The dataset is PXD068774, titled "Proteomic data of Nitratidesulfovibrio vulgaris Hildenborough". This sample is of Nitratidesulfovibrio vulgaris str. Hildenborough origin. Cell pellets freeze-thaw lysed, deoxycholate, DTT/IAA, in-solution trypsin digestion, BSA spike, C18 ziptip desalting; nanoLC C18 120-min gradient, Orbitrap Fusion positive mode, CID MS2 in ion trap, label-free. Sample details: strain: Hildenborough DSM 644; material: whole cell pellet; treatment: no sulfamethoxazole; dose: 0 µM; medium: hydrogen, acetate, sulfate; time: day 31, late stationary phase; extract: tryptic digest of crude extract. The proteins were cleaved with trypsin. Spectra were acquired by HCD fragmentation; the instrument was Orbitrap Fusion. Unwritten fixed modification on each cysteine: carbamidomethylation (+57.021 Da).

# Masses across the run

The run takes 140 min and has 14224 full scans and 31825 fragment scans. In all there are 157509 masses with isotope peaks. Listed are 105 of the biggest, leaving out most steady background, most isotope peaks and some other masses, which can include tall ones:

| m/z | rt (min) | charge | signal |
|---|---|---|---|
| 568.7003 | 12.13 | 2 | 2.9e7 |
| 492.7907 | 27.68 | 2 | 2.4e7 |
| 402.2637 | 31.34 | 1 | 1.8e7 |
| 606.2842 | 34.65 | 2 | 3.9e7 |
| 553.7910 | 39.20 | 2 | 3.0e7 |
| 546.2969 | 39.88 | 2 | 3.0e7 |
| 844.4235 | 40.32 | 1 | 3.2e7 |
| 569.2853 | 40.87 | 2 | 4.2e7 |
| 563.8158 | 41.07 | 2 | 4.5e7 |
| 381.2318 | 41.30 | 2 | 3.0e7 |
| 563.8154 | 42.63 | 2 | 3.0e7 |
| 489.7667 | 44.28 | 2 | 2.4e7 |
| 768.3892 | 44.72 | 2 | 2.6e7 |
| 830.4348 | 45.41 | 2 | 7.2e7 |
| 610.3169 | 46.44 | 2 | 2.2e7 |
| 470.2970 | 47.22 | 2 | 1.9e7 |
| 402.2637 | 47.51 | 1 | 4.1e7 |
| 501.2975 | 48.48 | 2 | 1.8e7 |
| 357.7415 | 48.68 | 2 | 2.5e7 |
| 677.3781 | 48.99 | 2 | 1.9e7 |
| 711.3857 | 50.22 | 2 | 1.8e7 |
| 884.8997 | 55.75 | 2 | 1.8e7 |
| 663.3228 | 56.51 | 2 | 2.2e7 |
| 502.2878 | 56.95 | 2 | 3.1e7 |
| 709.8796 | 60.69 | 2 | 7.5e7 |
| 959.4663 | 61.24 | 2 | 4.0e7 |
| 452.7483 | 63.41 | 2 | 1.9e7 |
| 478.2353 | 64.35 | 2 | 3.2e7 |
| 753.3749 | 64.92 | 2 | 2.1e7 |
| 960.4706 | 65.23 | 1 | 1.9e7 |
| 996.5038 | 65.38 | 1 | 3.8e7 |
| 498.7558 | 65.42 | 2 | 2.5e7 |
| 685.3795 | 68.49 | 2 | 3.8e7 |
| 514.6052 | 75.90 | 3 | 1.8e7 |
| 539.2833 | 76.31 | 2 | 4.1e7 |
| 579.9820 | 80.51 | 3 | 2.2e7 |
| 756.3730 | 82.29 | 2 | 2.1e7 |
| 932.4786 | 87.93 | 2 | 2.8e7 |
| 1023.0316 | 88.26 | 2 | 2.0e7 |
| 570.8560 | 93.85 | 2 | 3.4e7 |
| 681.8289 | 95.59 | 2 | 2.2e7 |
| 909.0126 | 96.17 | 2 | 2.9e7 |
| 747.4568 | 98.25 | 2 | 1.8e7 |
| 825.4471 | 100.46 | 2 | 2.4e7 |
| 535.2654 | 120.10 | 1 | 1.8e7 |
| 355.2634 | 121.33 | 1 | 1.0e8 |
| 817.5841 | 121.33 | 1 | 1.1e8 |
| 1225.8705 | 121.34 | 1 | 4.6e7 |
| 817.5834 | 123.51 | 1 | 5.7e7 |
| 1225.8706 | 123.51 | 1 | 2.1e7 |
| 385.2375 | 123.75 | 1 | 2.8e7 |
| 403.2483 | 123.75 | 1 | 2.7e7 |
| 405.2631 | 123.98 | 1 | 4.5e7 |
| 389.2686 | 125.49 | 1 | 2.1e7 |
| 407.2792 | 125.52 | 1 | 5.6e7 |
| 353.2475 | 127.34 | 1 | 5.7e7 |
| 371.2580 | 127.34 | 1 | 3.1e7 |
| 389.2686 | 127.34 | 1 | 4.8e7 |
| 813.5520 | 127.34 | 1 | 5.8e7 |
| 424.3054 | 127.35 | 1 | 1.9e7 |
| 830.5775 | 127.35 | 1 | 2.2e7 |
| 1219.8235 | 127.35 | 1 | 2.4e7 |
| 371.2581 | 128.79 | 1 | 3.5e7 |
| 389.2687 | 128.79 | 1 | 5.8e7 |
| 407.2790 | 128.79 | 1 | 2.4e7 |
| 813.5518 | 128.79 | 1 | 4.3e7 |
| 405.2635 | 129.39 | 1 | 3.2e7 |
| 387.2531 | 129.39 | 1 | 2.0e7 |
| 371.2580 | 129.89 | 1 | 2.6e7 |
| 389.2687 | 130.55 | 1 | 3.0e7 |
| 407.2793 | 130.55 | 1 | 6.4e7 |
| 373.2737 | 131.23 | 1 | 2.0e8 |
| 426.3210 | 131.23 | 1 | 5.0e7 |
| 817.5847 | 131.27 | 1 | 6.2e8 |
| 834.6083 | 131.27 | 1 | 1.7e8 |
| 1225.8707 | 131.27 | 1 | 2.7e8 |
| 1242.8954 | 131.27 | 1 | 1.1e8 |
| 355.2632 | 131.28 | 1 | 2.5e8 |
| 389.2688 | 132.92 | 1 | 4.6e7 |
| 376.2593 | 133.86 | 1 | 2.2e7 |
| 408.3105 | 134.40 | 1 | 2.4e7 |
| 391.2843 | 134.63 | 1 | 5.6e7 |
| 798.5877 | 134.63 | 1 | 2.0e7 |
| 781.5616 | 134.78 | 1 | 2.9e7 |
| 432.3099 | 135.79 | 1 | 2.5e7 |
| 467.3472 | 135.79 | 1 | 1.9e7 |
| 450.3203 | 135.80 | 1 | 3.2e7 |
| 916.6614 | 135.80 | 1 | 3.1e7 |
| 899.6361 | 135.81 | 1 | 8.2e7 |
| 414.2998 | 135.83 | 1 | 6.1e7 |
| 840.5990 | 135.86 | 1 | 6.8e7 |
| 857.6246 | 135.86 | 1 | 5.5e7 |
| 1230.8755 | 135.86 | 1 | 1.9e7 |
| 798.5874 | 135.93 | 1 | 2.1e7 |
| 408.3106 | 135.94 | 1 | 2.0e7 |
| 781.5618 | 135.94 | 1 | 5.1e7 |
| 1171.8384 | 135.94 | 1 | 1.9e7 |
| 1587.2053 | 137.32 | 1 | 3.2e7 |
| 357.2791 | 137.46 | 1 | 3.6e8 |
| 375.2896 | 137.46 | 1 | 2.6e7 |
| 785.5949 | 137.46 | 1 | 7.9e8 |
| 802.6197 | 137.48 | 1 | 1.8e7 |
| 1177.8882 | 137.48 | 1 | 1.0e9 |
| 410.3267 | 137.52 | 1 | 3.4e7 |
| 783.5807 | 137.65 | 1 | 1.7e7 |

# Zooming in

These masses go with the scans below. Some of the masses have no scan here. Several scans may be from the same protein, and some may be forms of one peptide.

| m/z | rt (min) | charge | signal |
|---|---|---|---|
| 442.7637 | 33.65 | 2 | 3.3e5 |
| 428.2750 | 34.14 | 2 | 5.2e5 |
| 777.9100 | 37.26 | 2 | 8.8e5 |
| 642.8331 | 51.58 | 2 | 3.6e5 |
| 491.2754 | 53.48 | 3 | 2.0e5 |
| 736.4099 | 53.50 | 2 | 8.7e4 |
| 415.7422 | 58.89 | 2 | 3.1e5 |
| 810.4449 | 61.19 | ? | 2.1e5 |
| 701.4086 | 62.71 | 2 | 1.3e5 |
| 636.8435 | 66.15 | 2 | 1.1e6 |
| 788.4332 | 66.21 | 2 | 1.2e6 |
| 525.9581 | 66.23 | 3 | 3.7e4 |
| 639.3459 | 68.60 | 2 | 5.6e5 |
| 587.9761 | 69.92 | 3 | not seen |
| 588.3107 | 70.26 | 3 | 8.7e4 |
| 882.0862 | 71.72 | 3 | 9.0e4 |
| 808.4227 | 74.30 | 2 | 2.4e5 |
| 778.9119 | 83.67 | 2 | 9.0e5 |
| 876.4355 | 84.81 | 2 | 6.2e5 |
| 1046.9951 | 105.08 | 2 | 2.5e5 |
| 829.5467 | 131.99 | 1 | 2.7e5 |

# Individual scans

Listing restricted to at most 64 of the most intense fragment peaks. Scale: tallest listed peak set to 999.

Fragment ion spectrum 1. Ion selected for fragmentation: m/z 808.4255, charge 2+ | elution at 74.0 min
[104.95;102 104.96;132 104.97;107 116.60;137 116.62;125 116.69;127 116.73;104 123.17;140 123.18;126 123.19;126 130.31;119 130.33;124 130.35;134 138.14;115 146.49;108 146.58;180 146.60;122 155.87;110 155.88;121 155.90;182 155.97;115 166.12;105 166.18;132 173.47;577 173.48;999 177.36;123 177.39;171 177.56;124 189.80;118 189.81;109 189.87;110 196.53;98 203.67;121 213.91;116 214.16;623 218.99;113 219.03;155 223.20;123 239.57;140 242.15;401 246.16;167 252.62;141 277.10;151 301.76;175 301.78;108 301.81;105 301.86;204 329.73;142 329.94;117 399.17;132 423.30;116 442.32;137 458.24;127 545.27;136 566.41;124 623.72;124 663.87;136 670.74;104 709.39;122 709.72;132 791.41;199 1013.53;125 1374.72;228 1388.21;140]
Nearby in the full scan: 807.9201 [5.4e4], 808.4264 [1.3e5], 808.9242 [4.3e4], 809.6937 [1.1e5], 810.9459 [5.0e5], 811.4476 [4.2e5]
Peak labels: none
Peptide: unassigned

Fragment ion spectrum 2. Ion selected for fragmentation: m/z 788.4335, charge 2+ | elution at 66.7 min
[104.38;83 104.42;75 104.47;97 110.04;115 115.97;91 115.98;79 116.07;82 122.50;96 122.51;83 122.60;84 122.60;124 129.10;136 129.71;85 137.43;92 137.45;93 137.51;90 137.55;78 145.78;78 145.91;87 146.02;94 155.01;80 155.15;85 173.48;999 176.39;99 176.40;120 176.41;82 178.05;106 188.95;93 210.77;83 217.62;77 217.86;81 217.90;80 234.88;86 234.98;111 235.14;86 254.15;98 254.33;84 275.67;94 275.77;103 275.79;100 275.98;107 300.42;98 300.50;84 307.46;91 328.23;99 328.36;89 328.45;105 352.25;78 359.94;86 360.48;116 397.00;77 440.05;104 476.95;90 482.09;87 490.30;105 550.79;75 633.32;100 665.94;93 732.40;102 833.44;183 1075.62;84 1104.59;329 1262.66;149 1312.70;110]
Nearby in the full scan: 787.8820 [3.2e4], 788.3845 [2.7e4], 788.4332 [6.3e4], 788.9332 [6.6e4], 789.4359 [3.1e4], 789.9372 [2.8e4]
Peak labels: y(5) 633.32, y(6) 732.40, y(7) 833.44, y(10) 1104.59, y(12) 1262.66
Peptide: VTLGTGTLTVETLDR
Estimated confidence: 90%

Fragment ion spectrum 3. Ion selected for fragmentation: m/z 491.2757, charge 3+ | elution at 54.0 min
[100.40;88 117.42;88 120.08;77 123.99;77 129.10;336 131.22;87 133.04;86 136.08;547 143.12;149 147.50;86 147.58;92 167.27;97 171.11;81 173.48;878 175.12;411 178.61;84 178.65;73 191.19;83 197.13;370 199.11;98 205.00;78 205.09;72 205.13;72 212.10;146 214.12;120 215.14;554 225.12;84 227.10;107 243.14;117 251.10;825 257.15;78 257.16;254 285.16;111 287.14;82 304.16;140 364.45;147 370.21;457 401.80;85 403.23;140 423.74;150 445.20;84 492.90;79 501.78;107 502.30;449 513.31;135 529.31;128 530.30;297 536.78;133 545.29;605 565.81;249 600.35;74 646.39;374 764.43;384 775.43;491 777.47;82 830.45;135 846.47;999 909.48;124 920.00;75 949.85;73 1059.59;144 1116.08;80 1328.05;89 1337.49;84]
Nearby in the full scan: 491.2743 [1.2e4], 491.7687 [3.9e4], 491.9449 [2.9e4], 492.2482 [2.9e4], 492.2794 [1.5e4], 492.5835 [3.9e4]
Peak labels: y(1) 175.12, int(GGV) 214.12, a(2) 215.14, b(2)-H2O 225.12, b(2) 243.14, int(VAGG) 285.16, y(7)(2+) 423.74, y(9)(2+) 501.78, y(10)(2+) 530.30, y(11)(2+) 565.81, y(5) 646.39, y(6) 775.43, y(7) 846.47, y(10) 1059.59
Peptide: ELVAGGVAETEIKR
Estimated confidence: 99%

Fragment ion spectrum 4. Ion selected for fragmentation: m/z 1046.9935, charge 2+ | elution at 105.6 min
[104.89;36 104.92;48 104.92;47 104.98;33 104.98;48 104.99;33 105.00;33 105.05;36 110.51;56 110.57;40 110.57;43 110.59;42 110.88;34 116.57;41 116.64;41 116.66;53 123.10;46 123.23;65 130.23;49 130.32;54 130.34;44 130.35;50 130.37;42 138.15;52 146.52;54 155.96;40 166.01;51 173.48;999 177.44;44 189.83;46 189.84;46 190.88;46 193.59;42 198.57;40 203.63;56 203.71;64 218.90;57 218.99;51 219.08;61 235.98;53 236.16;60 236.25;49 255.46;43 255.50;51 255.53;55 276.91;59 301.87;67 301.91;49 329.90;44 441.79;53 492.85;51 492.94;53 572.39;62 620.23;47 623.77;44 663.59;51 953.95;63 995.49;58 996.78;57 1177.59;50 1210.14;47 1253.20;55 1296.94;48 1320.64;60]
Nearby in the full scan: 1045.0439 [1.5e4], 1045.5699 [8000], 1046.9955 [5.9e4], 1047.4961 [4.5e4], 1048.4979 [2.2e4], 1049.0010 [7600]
Peak labels: y(17)(2+) 953.95, y(8) 995.49, y(11) 1320.64
Peptide: SVPGDTESPLDELAWSFSR
Estimated confidence: 60%

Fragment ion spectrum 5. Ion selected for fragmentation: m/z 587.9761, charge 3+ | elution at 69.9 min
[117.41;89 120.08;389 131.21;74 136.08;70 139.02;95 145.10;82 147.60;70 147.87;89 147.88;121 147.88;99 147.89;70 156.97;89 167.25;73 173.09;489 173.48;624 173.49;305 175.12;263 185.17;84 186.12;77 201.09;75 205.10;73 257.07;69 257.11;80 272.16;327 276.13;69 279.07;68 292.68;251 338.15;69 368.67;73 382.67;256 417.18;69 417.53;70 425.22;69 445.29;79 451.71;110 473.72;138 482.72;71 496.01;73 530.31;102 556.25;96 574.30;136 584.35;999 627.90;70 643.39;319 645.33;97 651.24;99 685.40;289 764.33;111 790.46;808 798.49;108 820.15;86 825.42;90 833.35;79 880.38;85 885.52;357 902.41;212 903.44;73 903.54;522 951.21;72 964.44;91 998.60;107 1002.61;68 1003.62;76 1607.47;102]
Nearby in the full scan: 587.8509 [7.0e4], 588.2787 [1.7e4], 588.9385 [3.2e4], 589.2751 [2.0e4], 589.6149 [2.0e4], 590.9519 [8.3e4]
Peak labels: y(1) 175.12, y(5)(2+) 292.68, b(7)(2+) 382.67, b(9)-H2O(2+) 473.72, b(9)(2+) 482.72, y(5) 584.35, int(PDADHD) 651.24, y(6) 685.40, b(7) 764.33, y(7) 798.49, y(8) 885.52, b(9) 964.44, y(9) 998.60
Peptide: IPDADHDISITPAQLR
Estimated confidence: 90%
Another precursor seems to contribute: GAFVWGQNPCAGGANAGK, charge 3, m/z 587.94; its peaks: b(3) 276.13, y(7) 574.30, y(8) 645.33, y(10) 902.41

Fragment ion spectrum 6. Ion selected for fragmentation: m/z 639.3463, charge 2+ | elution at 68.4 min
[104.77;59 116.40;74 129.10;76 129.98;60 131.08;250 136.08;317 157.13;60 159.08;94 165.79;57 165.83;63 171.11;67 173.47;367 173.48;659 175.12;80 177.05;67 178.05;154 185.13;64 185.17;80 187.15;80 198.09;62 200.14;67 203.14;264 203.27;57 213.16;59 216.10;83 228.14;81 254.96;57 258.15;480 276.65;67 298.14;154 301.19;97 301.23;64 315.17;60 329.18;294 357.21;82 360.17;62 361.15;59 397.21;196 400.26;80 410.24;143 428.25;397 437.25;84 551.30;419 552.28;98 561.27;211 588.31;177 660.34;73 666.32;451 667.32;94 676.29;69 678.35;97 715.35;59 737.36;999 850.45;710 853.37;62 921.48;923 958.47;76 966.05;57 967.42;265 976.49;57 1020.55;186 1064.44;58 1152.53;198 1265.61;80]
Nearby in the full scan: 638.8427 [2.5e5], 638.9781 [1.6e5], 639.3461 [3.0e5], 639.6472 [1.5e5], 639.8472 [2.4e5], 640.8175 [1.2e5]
Peak labels: int(GT-CO) 131.08, int(AI-CO) 157.13, int(GT) 159.08, int(GL) 171.11, y(1) 175.12, int(AI) 185.13, int(LV-CO) 185.17, int(LV) 213.16, b(3) 258.15, b(4) 357.21, a(5) 400.26, b(5)-H2O 410.24, b(5) 428.25, y(5) 551.30, y(6) 666.32, y(7) 737.36, y(8) 850.45, y(9) 921.48, y(10) 1020.55
Peptide: SGLVAIAN(deam)GTAFR
Estimated confidence: 98%

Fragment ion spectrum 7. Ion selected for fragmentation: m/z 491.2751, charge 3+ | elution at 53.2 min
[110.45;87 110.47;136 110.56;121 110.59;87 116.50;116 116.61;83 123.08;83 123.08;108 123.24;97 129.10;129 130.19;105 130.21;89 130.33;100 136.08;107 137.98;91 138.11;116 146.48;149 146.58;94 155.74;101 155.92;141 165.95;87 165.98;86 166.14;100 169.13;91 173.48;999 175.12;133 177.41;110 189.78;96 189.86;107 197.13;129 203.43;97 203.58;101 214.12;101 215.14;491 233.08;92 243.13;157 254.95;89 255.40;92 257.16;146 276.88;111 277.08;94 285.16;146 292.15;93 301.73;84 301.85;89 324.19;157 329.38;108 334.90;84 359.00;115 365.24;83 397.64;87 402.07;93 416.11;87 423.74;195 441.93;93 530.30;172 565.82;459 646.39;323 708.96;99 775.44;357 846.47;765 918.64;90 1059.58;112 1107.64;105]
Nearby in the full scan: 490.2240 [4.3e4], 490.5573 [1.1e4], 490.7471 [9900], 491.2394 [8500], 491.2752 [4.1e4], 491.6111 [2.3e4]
Same precursor as scan 3. Shared peaks include scan 3's y(1), y(5), y(6), y(7), y(7)(2+), y(10), y(10)(2+) and y(11)(2+).
Peak labels: y(1) 175.12, int(GGV) 214.12, a(2) 215.14, b(2) 243.13, int(VAGG) 285.16, b(3)-H2O 324.19, y(7)(2+) 423.74, y(10)(2+) 530.30, y(11)(2+) 565.82, y(5) 646.39, y(6) 775.44, y(7) 846.47, y(10) 1059.58
Peptide: ELVAGGVAETEIKR
Estimated confidence: 99%

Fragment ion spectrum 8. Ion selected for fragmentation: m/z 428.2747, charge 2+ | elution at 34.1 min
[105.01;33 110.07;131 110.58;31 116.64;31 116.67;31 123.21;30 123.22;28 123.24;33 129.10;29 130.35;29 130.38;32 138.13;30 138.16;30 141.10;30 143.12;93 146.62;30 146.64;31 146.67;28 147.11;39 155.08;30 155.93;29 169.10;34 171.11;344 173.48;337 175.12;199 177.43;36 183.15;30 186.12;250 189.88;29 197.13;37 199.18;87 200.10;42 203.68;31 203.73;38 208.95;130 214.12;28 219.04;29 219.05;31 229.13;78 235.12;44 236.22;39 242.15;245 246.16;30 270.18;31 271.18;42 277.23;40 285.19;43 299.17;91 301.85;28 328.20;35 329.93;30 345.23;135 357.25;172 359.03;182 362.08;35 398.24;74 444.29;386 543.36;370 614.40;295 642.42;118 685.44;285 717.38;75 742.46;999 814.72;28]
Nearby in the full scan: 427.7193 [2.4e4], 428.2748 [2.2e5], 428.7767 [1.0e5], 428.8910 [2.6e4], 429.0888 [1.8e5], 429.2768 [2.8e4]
Peak labels: a(2) 143.12, b(2) 171.11, y(1) 175.12, int(GAA) 200.10, y(2)-NH3 229.13, b(3) 242.15, y(2) 246.16, int(AVV) 270.18, int(GAAV) 299.17, y(3)-NH3 328.20, y(3) 345.23, y(4) 444.29, y(5) 543.36, y(6) 614.40, y(7) 685.44, y(8) 742.46
Peptide: IGAAVVVAR
Estimated confidence: 99%

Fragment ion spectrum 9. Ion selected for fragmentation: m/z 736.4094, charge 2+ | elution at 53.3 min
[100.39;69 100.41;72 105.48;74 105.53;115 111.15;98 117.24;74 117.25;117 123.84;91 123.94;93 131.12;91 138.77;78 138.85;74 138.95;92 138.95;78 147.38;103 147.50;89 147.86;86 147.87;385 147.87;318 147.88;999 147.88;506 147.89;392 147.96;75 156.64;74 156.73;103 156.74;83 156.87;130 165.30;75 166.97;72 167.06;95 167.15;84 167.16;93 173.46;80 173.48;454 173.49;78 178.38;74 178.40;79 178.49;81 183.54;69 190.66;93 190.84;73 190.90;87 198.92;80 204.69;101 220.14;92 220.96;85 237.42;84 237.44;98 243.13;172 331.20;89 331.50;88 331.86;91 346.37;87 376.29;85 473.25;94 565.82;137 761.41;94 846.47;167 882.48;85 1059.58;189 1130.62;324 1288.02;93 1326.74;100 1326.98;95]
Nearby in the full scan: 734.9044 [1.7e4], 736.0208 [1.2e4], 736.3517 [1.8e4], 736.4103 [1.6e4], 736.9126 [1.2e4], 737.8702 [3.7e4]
Same neutral mass as scan 7, in a different charge state and at about the same time. Recurring here: that scan's b(2), y(7), y(10) and y(11)(2+).
Peak labels: b(2) 243.13, y(11)(2+) 565.82, y(7) 846.47, y(10) 1059.58, y(11) 1130.62
Peptide: ELVAGGVAETEIKR
Estimated confidence: 90%

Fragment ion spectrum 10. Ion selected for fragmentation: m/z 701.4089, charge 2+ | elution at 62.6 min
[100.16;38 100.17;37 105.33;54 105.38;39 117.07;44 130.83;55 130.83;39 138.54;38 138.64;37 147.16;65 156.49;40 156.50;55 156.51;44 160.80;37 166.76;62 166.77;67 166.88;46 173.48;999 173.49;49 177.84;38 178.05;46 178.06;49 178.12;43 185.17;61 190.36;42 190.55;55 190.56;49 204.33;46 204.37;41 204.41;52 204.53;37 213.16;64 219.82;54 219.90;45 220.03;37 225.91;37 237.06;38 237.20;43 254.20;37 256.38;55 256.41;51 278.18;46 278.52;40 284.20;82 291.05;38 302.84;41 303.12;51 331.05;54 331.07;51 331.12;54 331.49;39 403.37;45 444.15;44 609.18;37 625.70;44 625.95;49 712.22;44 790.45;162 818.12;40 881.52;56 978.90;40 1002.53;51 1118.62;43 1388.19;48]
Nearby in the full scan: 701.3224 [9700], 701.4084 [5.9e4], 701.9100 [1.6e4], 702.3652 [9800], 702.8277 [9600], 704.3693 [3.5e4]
Peak labels: a(2) 185.17, b(2) 213.16, b(3) 284.20, y(7) 790.45, y(9)-NH3 1002.53, y(10) 1118.62
Peptide: LVAVQTPQGFTLK
Estimated confidence: 90%

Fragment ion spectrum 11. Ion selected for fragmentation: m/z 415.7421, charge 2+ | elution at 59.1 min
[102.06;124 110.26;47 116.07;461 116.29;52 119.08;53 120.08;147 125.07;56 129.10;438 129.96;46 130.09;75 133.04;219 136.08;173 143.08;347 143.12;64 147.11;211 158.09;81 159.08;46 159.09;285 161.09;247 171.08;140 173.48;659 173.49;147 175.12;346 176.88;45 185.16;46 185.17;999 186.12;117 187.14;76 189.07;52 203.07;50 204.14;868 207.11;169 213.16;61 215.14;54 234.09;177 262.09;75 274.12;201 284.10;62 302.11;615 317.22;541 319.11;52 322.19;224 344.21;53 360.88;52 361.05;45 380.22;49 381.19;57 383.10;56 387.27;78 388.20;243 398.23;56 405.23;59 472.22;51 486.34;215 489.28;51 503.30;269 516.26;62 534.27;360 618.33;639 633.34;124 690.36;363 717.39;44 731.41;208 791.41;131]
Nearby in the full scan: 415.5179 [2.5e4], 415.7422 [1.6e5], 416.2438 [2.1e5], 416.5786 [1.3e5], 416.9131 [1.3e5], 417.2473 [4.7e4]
Peak labels: y(1)-H2O 129.10, y(1)-NH3 130.09, y(1) 147.11, immonium W 159.09, a(2) 185.17, y(2)-H2O 186.12, y(2) 204.14, b(2) 213.16, y(3) 317.22, int(DWLG) 472.22, y(4) 503.30, y(5) 618.33, y(6) 731.41
Peptide: VIDWLGK
Estimated confidence: 99%

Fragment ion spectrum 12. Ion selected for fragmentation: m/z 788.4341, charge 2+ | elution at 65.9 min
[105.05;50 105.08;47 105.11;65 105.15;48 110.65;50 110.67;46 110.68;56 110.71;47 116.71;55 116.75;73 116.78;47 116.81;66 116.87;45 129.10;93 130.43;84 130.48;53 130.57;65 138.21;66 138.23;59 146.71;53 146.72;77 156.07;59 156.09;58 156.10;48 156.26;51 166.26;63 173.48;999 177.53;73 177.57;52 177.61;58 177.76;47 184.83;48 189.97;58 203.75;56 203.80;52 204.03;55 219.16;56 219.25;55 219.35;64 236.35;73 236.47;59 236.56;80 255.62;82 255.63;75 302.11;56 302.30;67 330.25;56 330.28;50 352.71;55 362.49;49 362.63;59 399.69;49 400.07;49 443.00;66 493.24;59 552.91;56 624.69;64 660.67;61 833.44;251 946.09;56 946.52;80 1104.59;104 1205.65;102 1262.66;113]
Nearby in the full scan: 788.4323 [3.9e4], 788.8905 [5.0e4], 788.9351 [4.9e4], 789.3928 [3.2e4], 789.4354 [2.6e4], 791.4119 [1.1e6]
Same precursor as scan 2. The peaks in common include that scan's y(7), y(10) and y(12).
Peak labels: y(7) 833.44, y(8) 946.52, y(10) 1104.59, y(11) 1205.65, y(12) 1262.66
Peptide: VTLGTGTLTVETLDR
Estimated confidence: 90%

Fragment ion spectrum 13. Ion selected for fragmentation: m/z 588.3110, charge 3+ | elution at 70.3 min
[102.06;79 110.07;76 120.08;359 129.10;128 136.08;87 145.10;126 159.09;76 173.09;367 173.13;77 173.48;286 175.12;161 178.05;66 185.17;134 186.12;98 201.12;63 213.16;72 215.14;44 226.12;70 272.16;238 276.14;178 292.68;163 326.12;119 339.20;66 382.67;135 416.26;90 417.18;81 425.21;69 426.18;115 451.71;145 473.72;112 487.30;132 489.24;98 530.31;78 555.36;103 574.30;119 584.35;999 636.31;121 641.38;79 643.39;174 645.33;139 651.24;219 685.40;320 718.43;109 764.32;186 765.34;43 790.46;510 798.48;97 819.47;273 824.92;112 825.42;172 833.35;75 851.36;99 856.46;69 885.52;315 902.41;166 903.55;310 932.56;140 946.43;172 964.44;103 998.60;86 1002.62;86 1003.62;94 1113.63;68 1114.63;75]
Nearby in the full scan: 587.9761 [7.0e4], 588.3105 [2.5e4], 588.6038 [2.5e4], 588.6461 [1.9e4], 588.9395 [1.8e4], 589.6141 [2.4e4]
Peak labels: immonium H 110.07, y(1) 175.12, y(5)(2+) 292.68, b(7)(2+) 382.67, y(3) 416.26, b(9)-H2O(2+) 473.72, y(4) 487.30, y(5) 584.35, int(PDADHD) 651.24, y(6) 685.40, b(7) 764.32, y(7) 798.48, y(15)(2+) 824.92, y(15)(2+) iso1 825.42, y(8) 885.52, b(9)-H2O 946.43, b(9) 964.44, y(9) 998.60, y(10) 1113.63, y(10) iso1 1114.63
Peptide: IPDADHDISITPAQLR picked at isotope +1
Estimated confidence: 99%

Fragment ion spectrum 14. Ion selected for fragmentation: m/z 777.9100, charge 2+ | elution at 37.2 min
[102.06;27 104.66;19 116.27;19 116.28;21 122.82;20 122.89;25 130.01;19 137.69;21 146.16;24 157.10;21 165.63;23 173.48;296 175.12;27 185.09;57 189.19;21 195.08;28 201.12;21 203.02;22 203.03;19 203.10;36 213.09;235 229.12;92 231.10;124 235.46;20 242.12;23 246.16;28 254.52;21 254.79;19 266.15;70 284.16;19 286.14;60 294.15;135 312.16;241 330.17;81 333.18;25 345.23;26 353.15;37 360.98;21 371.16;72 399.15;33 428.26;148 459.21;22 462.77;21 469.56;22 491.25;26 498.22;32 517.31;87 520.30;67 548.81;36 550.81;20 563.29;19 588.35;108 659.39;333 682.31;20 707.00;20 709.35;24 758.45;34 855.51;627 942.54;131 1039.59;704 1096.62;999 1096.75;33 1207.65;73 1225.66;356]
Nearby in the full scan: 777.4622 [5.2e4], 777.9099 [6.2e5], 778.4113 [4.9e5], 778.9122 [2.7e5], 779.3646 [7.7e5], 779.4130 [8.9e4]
Peak labels: a(1) 102.06, int(PS-CO) 157.10, y(1) 175.12, int(PS) 185.09, int(TV) 201.12, a(2) 203.10, b(2)-H2O 213.09, int(VE) 229.12, b(2) 231.10, int(GPS) 242.12, y(2) 246.16, int(SPV-H2O) 266.15, int(SPV) 284.16, int(VEG) 286.14, b(3)-H2O 312.16, b(3) 330.17, y(3) 345.23, int(EGPS) 371.16, y(9)(2+) 428.26, b(4) 459.21, y(10)-H2O(2+) 462.77, b(5)-H2O 498.22, y(5) 517.31, y(11)(2+) 520.30, y(12)(2+) 548.81, y(6) 588.35, y(7) 659.39, b(7)-H2O 682.31, y(8) 758.45, y(9) 855.51, y(10) 942.54, y(11) 1039.59, y(12) 1096.62, y(13)-H2O 1207.65, y(13) 1225.66
Peptide: ETVEGPSPVAAATVAR
Estimated confidence: 99%

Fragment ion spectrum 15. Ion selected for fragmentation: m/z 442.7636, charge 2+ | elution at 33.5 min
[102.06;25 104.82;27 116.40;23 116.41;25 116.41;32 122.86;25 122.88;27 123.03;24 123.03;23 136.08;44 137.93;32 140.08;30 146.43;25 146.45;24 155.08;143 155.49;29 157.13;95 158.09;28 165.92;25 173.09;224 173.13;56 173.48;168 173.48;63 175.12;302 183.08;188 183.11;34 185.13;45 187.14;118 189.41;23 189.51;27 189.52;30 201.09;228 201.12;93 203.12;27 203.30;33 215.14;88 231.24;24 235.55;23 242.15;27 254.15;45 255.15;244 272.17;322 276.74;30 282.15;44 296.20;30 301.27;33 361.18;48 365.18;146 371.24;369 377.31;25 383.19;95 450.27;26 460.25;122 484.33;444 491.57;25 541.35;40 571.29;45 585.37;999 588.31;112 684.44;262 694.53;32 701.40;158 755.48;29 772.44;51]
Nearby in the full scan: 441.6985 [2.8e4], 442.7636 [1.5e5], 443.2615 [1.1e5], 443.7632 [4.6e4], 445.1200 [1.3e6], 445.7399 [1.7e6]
Peak labels: a(1) 102.06, y(1)-NH3 158.09, a(2) 173.09, int(VT-CO) 173.13, y(1) 175.12, b(2)-H2O 183.08, int(VT-H2O) 183.11, int(TL-CO) 187.14, b(2) 201.09, int(VT) 201.12, int(TL) 215.14, y(2)-NH3 255.15, y(2) 272.17, b(3)-H2O 282.15, y(3) 371.24, b(4)-H2O 383.19, y(4) 484.33, y(5) 585.37, y(6) 684.44, y(7) 755.48
Peptide: EAVTLVPR
Estimated confidence: 99%

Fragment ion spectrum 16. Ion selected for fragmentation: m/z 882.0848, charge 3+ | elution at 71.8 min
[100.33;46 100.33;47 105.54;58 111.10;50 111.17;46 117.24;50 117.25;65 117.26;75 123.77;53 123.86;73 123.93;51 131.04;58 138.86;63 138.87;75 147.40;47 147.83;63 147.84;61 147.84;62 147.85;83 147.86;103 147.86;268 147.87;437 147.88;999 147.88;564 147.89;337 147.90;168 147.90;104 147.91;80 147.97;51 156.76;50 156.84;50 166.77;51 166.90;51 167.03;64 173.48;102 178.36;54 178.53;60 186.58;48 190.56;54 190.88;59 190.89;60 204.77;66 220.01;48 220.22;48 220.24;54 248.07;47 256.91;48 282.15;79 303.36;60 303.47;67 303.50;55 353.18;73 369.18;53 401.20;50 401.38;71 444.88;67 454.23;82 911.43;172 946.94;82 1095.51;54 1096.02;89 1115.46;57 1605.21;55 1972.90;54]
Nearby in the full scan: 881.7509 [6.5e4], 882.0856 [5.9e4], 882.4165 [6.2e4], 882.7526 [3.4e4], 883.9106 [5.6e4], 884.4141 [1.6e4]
Peak labels: none
Peptide: unassigned

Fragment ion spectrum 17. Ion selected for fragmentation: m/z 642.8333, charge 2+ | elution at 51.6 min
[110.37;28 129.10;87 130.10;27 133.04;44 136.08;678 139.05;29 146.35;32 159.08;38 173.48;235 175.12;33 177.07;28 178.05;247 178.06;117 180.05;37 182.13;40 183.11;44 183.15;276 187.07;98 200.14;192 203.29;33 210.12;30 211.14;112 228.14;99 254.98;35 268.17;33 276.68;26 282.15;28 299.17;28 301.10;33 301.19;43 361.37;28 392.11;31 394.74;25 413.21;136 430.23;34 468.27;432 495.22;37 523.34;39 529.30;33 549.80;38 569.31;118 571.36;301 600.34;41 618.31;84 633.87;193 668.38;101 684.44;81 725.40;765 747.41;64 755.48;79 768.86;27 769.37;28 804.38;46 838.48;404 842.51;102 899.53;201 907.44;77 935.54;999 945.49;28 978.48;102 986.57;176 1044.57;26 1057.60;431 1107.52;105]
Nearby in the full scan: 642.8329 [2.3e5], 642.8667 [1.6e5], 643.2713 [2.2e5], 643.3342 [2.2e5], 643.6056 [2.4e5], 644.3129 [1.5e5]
Peak labels: immonium Y 136.08, a(2) 159.08, int(PL-CO) 183.15, b(2) 187.07, int(PL) 211.14, int(PLG) 268.17, y(4) 413.21, y(9)(2+) 468.27, int(PLGVR) 523.34, y(10)(2+) 549.80, y(5) 569.31, y(6) 668.38, y(7) 725.40, y(8) 838.48, y(9) 935.54
Peptide: DAYPLGVRPPAE
Estimated confidence: 99%
Another precursor seems to contribute: CCAADDKEACFAVEGPK, charge 3, m/z 643.27; its peaks: y(3) 301.19, b(3) 392.11, y(4) 430.23, y(5) 529.30, y(6) 600.34, y(7) 747.41, y(8) 907.44, y(9) 978.48, y(10) 1107.52

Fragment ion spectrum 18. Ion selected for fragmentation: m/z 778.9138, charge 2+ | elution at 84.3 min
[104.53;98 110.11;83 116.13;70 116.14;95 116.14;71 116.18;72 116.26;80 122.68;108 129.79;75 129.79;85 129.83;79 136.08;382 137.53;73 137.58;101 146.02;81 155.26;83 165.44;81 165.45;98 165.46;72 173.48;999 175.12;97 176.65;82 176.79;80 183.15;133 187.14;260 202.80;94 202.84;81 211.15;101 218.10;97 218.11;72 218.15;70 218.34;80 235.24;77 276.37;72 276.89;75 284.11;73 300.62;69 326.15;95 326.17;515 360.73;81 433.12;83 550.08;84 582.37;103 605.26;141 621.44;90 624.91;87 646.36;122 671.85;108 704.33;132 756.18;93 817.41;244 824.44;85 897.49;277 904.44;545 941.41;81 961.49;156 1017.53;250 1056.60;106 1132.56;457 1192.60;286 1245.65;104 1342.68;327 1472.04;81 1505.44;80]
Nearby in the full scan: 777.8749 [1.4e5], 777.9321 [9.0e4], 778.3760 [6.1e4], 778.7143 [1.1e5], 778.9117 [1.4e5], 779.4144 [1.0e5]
Peak labels: y(1) 175.12, a(2) 187.14, int(PLD) 326.17, y(5) 605.26, y(12)(2+) 671.85, y(6) 704.33, y(7) 817.41, y(8) 904.44, y(9) 1017.53, y(10) 1132.56, y(11) 1245.65, y(12) 1342.68
Peptide: TLPLDLSLVDAEDR
Estimated confidence: 99%

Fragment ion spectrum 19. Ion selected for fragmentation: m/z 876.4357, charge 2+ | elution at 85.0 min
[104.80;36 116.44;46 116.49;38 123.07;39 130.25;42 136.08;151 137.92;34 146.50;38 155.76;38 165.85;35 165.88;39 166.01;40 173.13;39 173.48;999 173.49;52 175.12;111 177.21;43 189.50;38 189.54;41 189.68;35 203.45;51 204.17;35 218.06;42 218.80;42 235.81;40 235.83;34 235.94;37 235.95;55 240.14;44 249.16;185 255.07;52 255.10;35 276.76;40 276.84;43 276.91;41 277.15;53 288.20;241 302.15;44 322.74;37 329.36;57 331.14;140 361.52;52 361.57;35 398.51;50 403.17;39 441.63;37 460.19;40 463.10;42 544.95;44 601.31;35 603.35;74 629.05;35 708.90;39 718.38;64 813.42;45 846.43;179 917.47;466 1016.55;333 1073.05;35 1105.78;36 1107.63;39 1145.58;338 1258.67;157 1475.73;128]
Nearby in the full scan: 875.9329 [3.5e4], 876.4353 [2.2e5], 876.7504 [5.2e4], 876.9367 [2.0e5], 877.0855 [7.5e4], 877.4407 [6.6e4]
Peak labels: immonium Y 136.08, y(1) 175.12, int(GC) 218.06, a(2) 249.16, b(2) 277.15, y(2) 288.20, int(LGC) 331.14, int(CLE) 403.17, int(GCLE) 460.19, y(5) 603.35, y(6) 718.38, y(7) 846.43, y(8) 917.47, y(9) 1016.55, y(10) 1145.58, y(11) 1258.67, y(13) 1475.73
Peptide: YLGCLEVAQDVTDIR
Estimated confidence: 99%

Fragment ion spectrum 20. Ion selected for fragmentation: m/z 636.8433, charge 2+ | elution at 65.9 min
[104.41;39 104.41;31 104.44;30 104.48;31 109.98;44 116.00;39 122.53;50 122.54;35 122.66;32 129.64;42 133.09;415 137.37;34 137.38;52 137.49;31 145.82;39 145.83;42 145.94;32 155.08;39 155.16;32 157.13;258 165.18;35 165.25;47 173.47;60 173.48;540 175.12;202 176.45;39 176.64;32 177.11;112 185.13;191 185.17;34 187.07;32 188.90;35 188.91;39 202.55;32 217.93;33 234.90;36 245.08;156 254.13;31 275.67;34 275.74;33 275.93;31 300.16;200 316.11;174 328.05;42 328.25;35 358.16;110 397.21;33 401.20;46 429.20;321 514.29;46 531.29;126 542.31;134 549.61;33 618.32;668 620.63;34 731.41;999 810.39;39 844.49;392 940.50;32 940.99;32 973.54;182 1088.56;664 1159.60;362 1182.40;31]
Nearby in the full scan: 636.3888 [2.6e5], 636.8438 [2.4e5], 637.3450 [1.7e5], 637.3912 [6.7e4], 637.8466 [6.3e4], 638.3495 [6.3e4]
Peak labels: a(2) 157.13, y(1) 175.12, b(2) 185.13, int(AD) 187.07, int(DE) 245.08, b(3) 300.16, int(ADE) 316.11, int(DEI) 358.16, a(4) 401.20, b(4) 429.20, y(4) 531.29, y(5) 618.32, y(6) 731.41, y(7) 844.49, y(8) 973.54, y(9) 1088.56, y(10) 1159.60
Peptide: IADEIISQIDR
Estimated confidence: 99%

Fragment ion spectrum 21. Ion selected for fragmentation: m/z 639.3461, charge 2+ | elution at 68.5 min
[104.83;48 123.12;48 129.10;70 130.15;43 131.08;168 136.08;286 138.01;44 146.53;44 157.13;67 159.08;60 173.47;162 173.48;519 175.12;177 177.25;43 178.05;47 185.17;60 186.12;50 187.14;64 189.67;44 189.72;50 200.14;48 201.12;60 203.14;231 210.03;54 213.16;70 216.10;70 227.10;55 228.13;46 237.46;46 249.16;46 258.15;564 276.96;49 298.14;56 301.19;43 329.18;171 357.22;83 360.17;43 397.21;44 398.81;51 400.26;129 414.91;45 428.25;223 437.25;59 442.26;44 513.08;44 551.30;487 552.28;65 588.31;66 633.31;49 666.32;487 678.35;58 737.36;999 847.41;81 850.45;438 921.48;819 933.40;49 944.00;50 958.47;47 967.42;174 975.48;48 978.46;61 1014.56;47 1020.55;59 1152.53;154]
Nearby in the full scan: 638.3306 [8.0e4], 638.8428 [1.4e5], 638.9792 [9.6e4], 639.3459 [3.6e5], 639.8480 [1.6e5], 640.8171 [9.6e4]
Same precursor as scan 6 and at about the same time. Shared peaks include that scan's b(5), y(1), y(5), y(6), y(7), y(8), y(9) and y(10).
Peak labels: int(GT-CO) 131.08, int(GT) 159.08, y(1) 175.12, int(LV-CO) 185.17, int(LV) 213.16, b(3) 258.15, b(4) 357.22, a(5) 400.26, b(5) 428.25, y(5) 551.30, y(6) 666.32, y(7) 737.36, y(8) 850.45, y(9) 921.48, y(10) 1020.55
Peptide: SGLVAIAN(deam)GTAFR
Estimated confidence: 98%

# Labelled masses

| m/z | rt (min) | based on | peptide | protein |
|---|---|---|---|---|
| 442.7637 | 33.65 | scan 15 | EAVTLVPR | Sensory box protein (Q728L3) |
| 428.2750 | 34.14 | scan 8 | IGAAVVVAR | FMN reductase, NADPH-dependent (Q72DW0) |
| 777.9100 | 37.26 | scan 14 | ETVEGPSPVAAATVAR | Sensory box protein (Q728L3) |
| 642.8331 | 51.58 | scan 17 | DAYPLGVRPPAE | FMN reductase, NADPH-dependent (Q72DW0) |
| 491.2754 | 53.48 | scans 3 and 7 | ELVAGGVAETEIKR | Sensory box protein (Q728L3) |
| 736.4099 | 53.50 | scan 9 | ELVAGGVAETEIKR | Sensory box protein (Q728L3) |
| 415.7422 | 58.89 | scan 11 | VIDWLGK | FMN reductase, NADPH-dependent (Q72DW0) |
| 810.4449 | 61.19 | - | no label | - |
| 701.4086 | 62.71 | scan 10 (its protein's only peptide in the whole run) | LVAVQTPQGFTLK | ispDF (rests on one peptide) |
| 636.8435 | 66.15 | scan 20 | IADEIISQIDR | Sensory box protein (Q728L3) |
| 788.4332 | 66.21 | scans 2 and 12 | VTLGTGTLTVETLDR | Sensory box protein (Q728L3) |
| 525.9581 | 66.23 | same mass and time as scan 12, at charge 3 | VTLGTGTLTVETLDR | Sensory box protein (Q728L3) |
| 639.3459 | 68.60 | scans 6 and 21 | SGLVAIAN(deam)GTAFR | FMN reductase, NADPH-dependent (Q72DW0) |
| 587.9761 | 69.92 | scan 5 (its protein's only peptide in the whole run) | IPDADHDISITPAQLR | NeuB family protein (Q726U8) (rests on one peptide) |
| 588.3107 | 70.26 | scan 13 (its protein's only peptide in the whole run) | IPDADHDISITPAQLR picked at isotope +1 | NeuB family protein (Q726U8) (rests on one peptide) |
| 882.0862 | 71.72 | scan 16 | no label | - |
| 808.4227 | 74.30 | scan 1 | no label | - |
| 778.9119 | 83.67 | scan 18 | TLPLDLSLVDAEDR | Sensory box protein (Q728L3) |
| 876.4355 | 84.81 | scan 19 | YLGCLEVAQDVTDIR | Sensory box protein (Q728L3) |
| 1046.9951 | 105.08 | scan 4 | SVPGDTESPLDELAWSFSR (uncertain) | Sensory box protein (Q728L3), if the peptide is right |
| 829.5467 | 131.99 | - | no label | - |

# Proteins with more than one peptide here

- Scans 2, 3, 7, 9, 12, 14, 15, 18, 19 and 20: 7 peptides of Sensory box protein (DVU_2590, Q728L3). These scans cover residues 76-83, 159-172, 212-222, 299-314, 389-403, 407-420 and 495-509 of its 521 residues. Scan 4 may belong here too.
- Scans 6, 8, 11, 17 and 21: 4 peptides of FMN reductase, NADPH-dependent (DVU_0819, Q72DW0). These scans cover residues 103-115, 118-126, 181-187 and 194-205 of its 205 residues.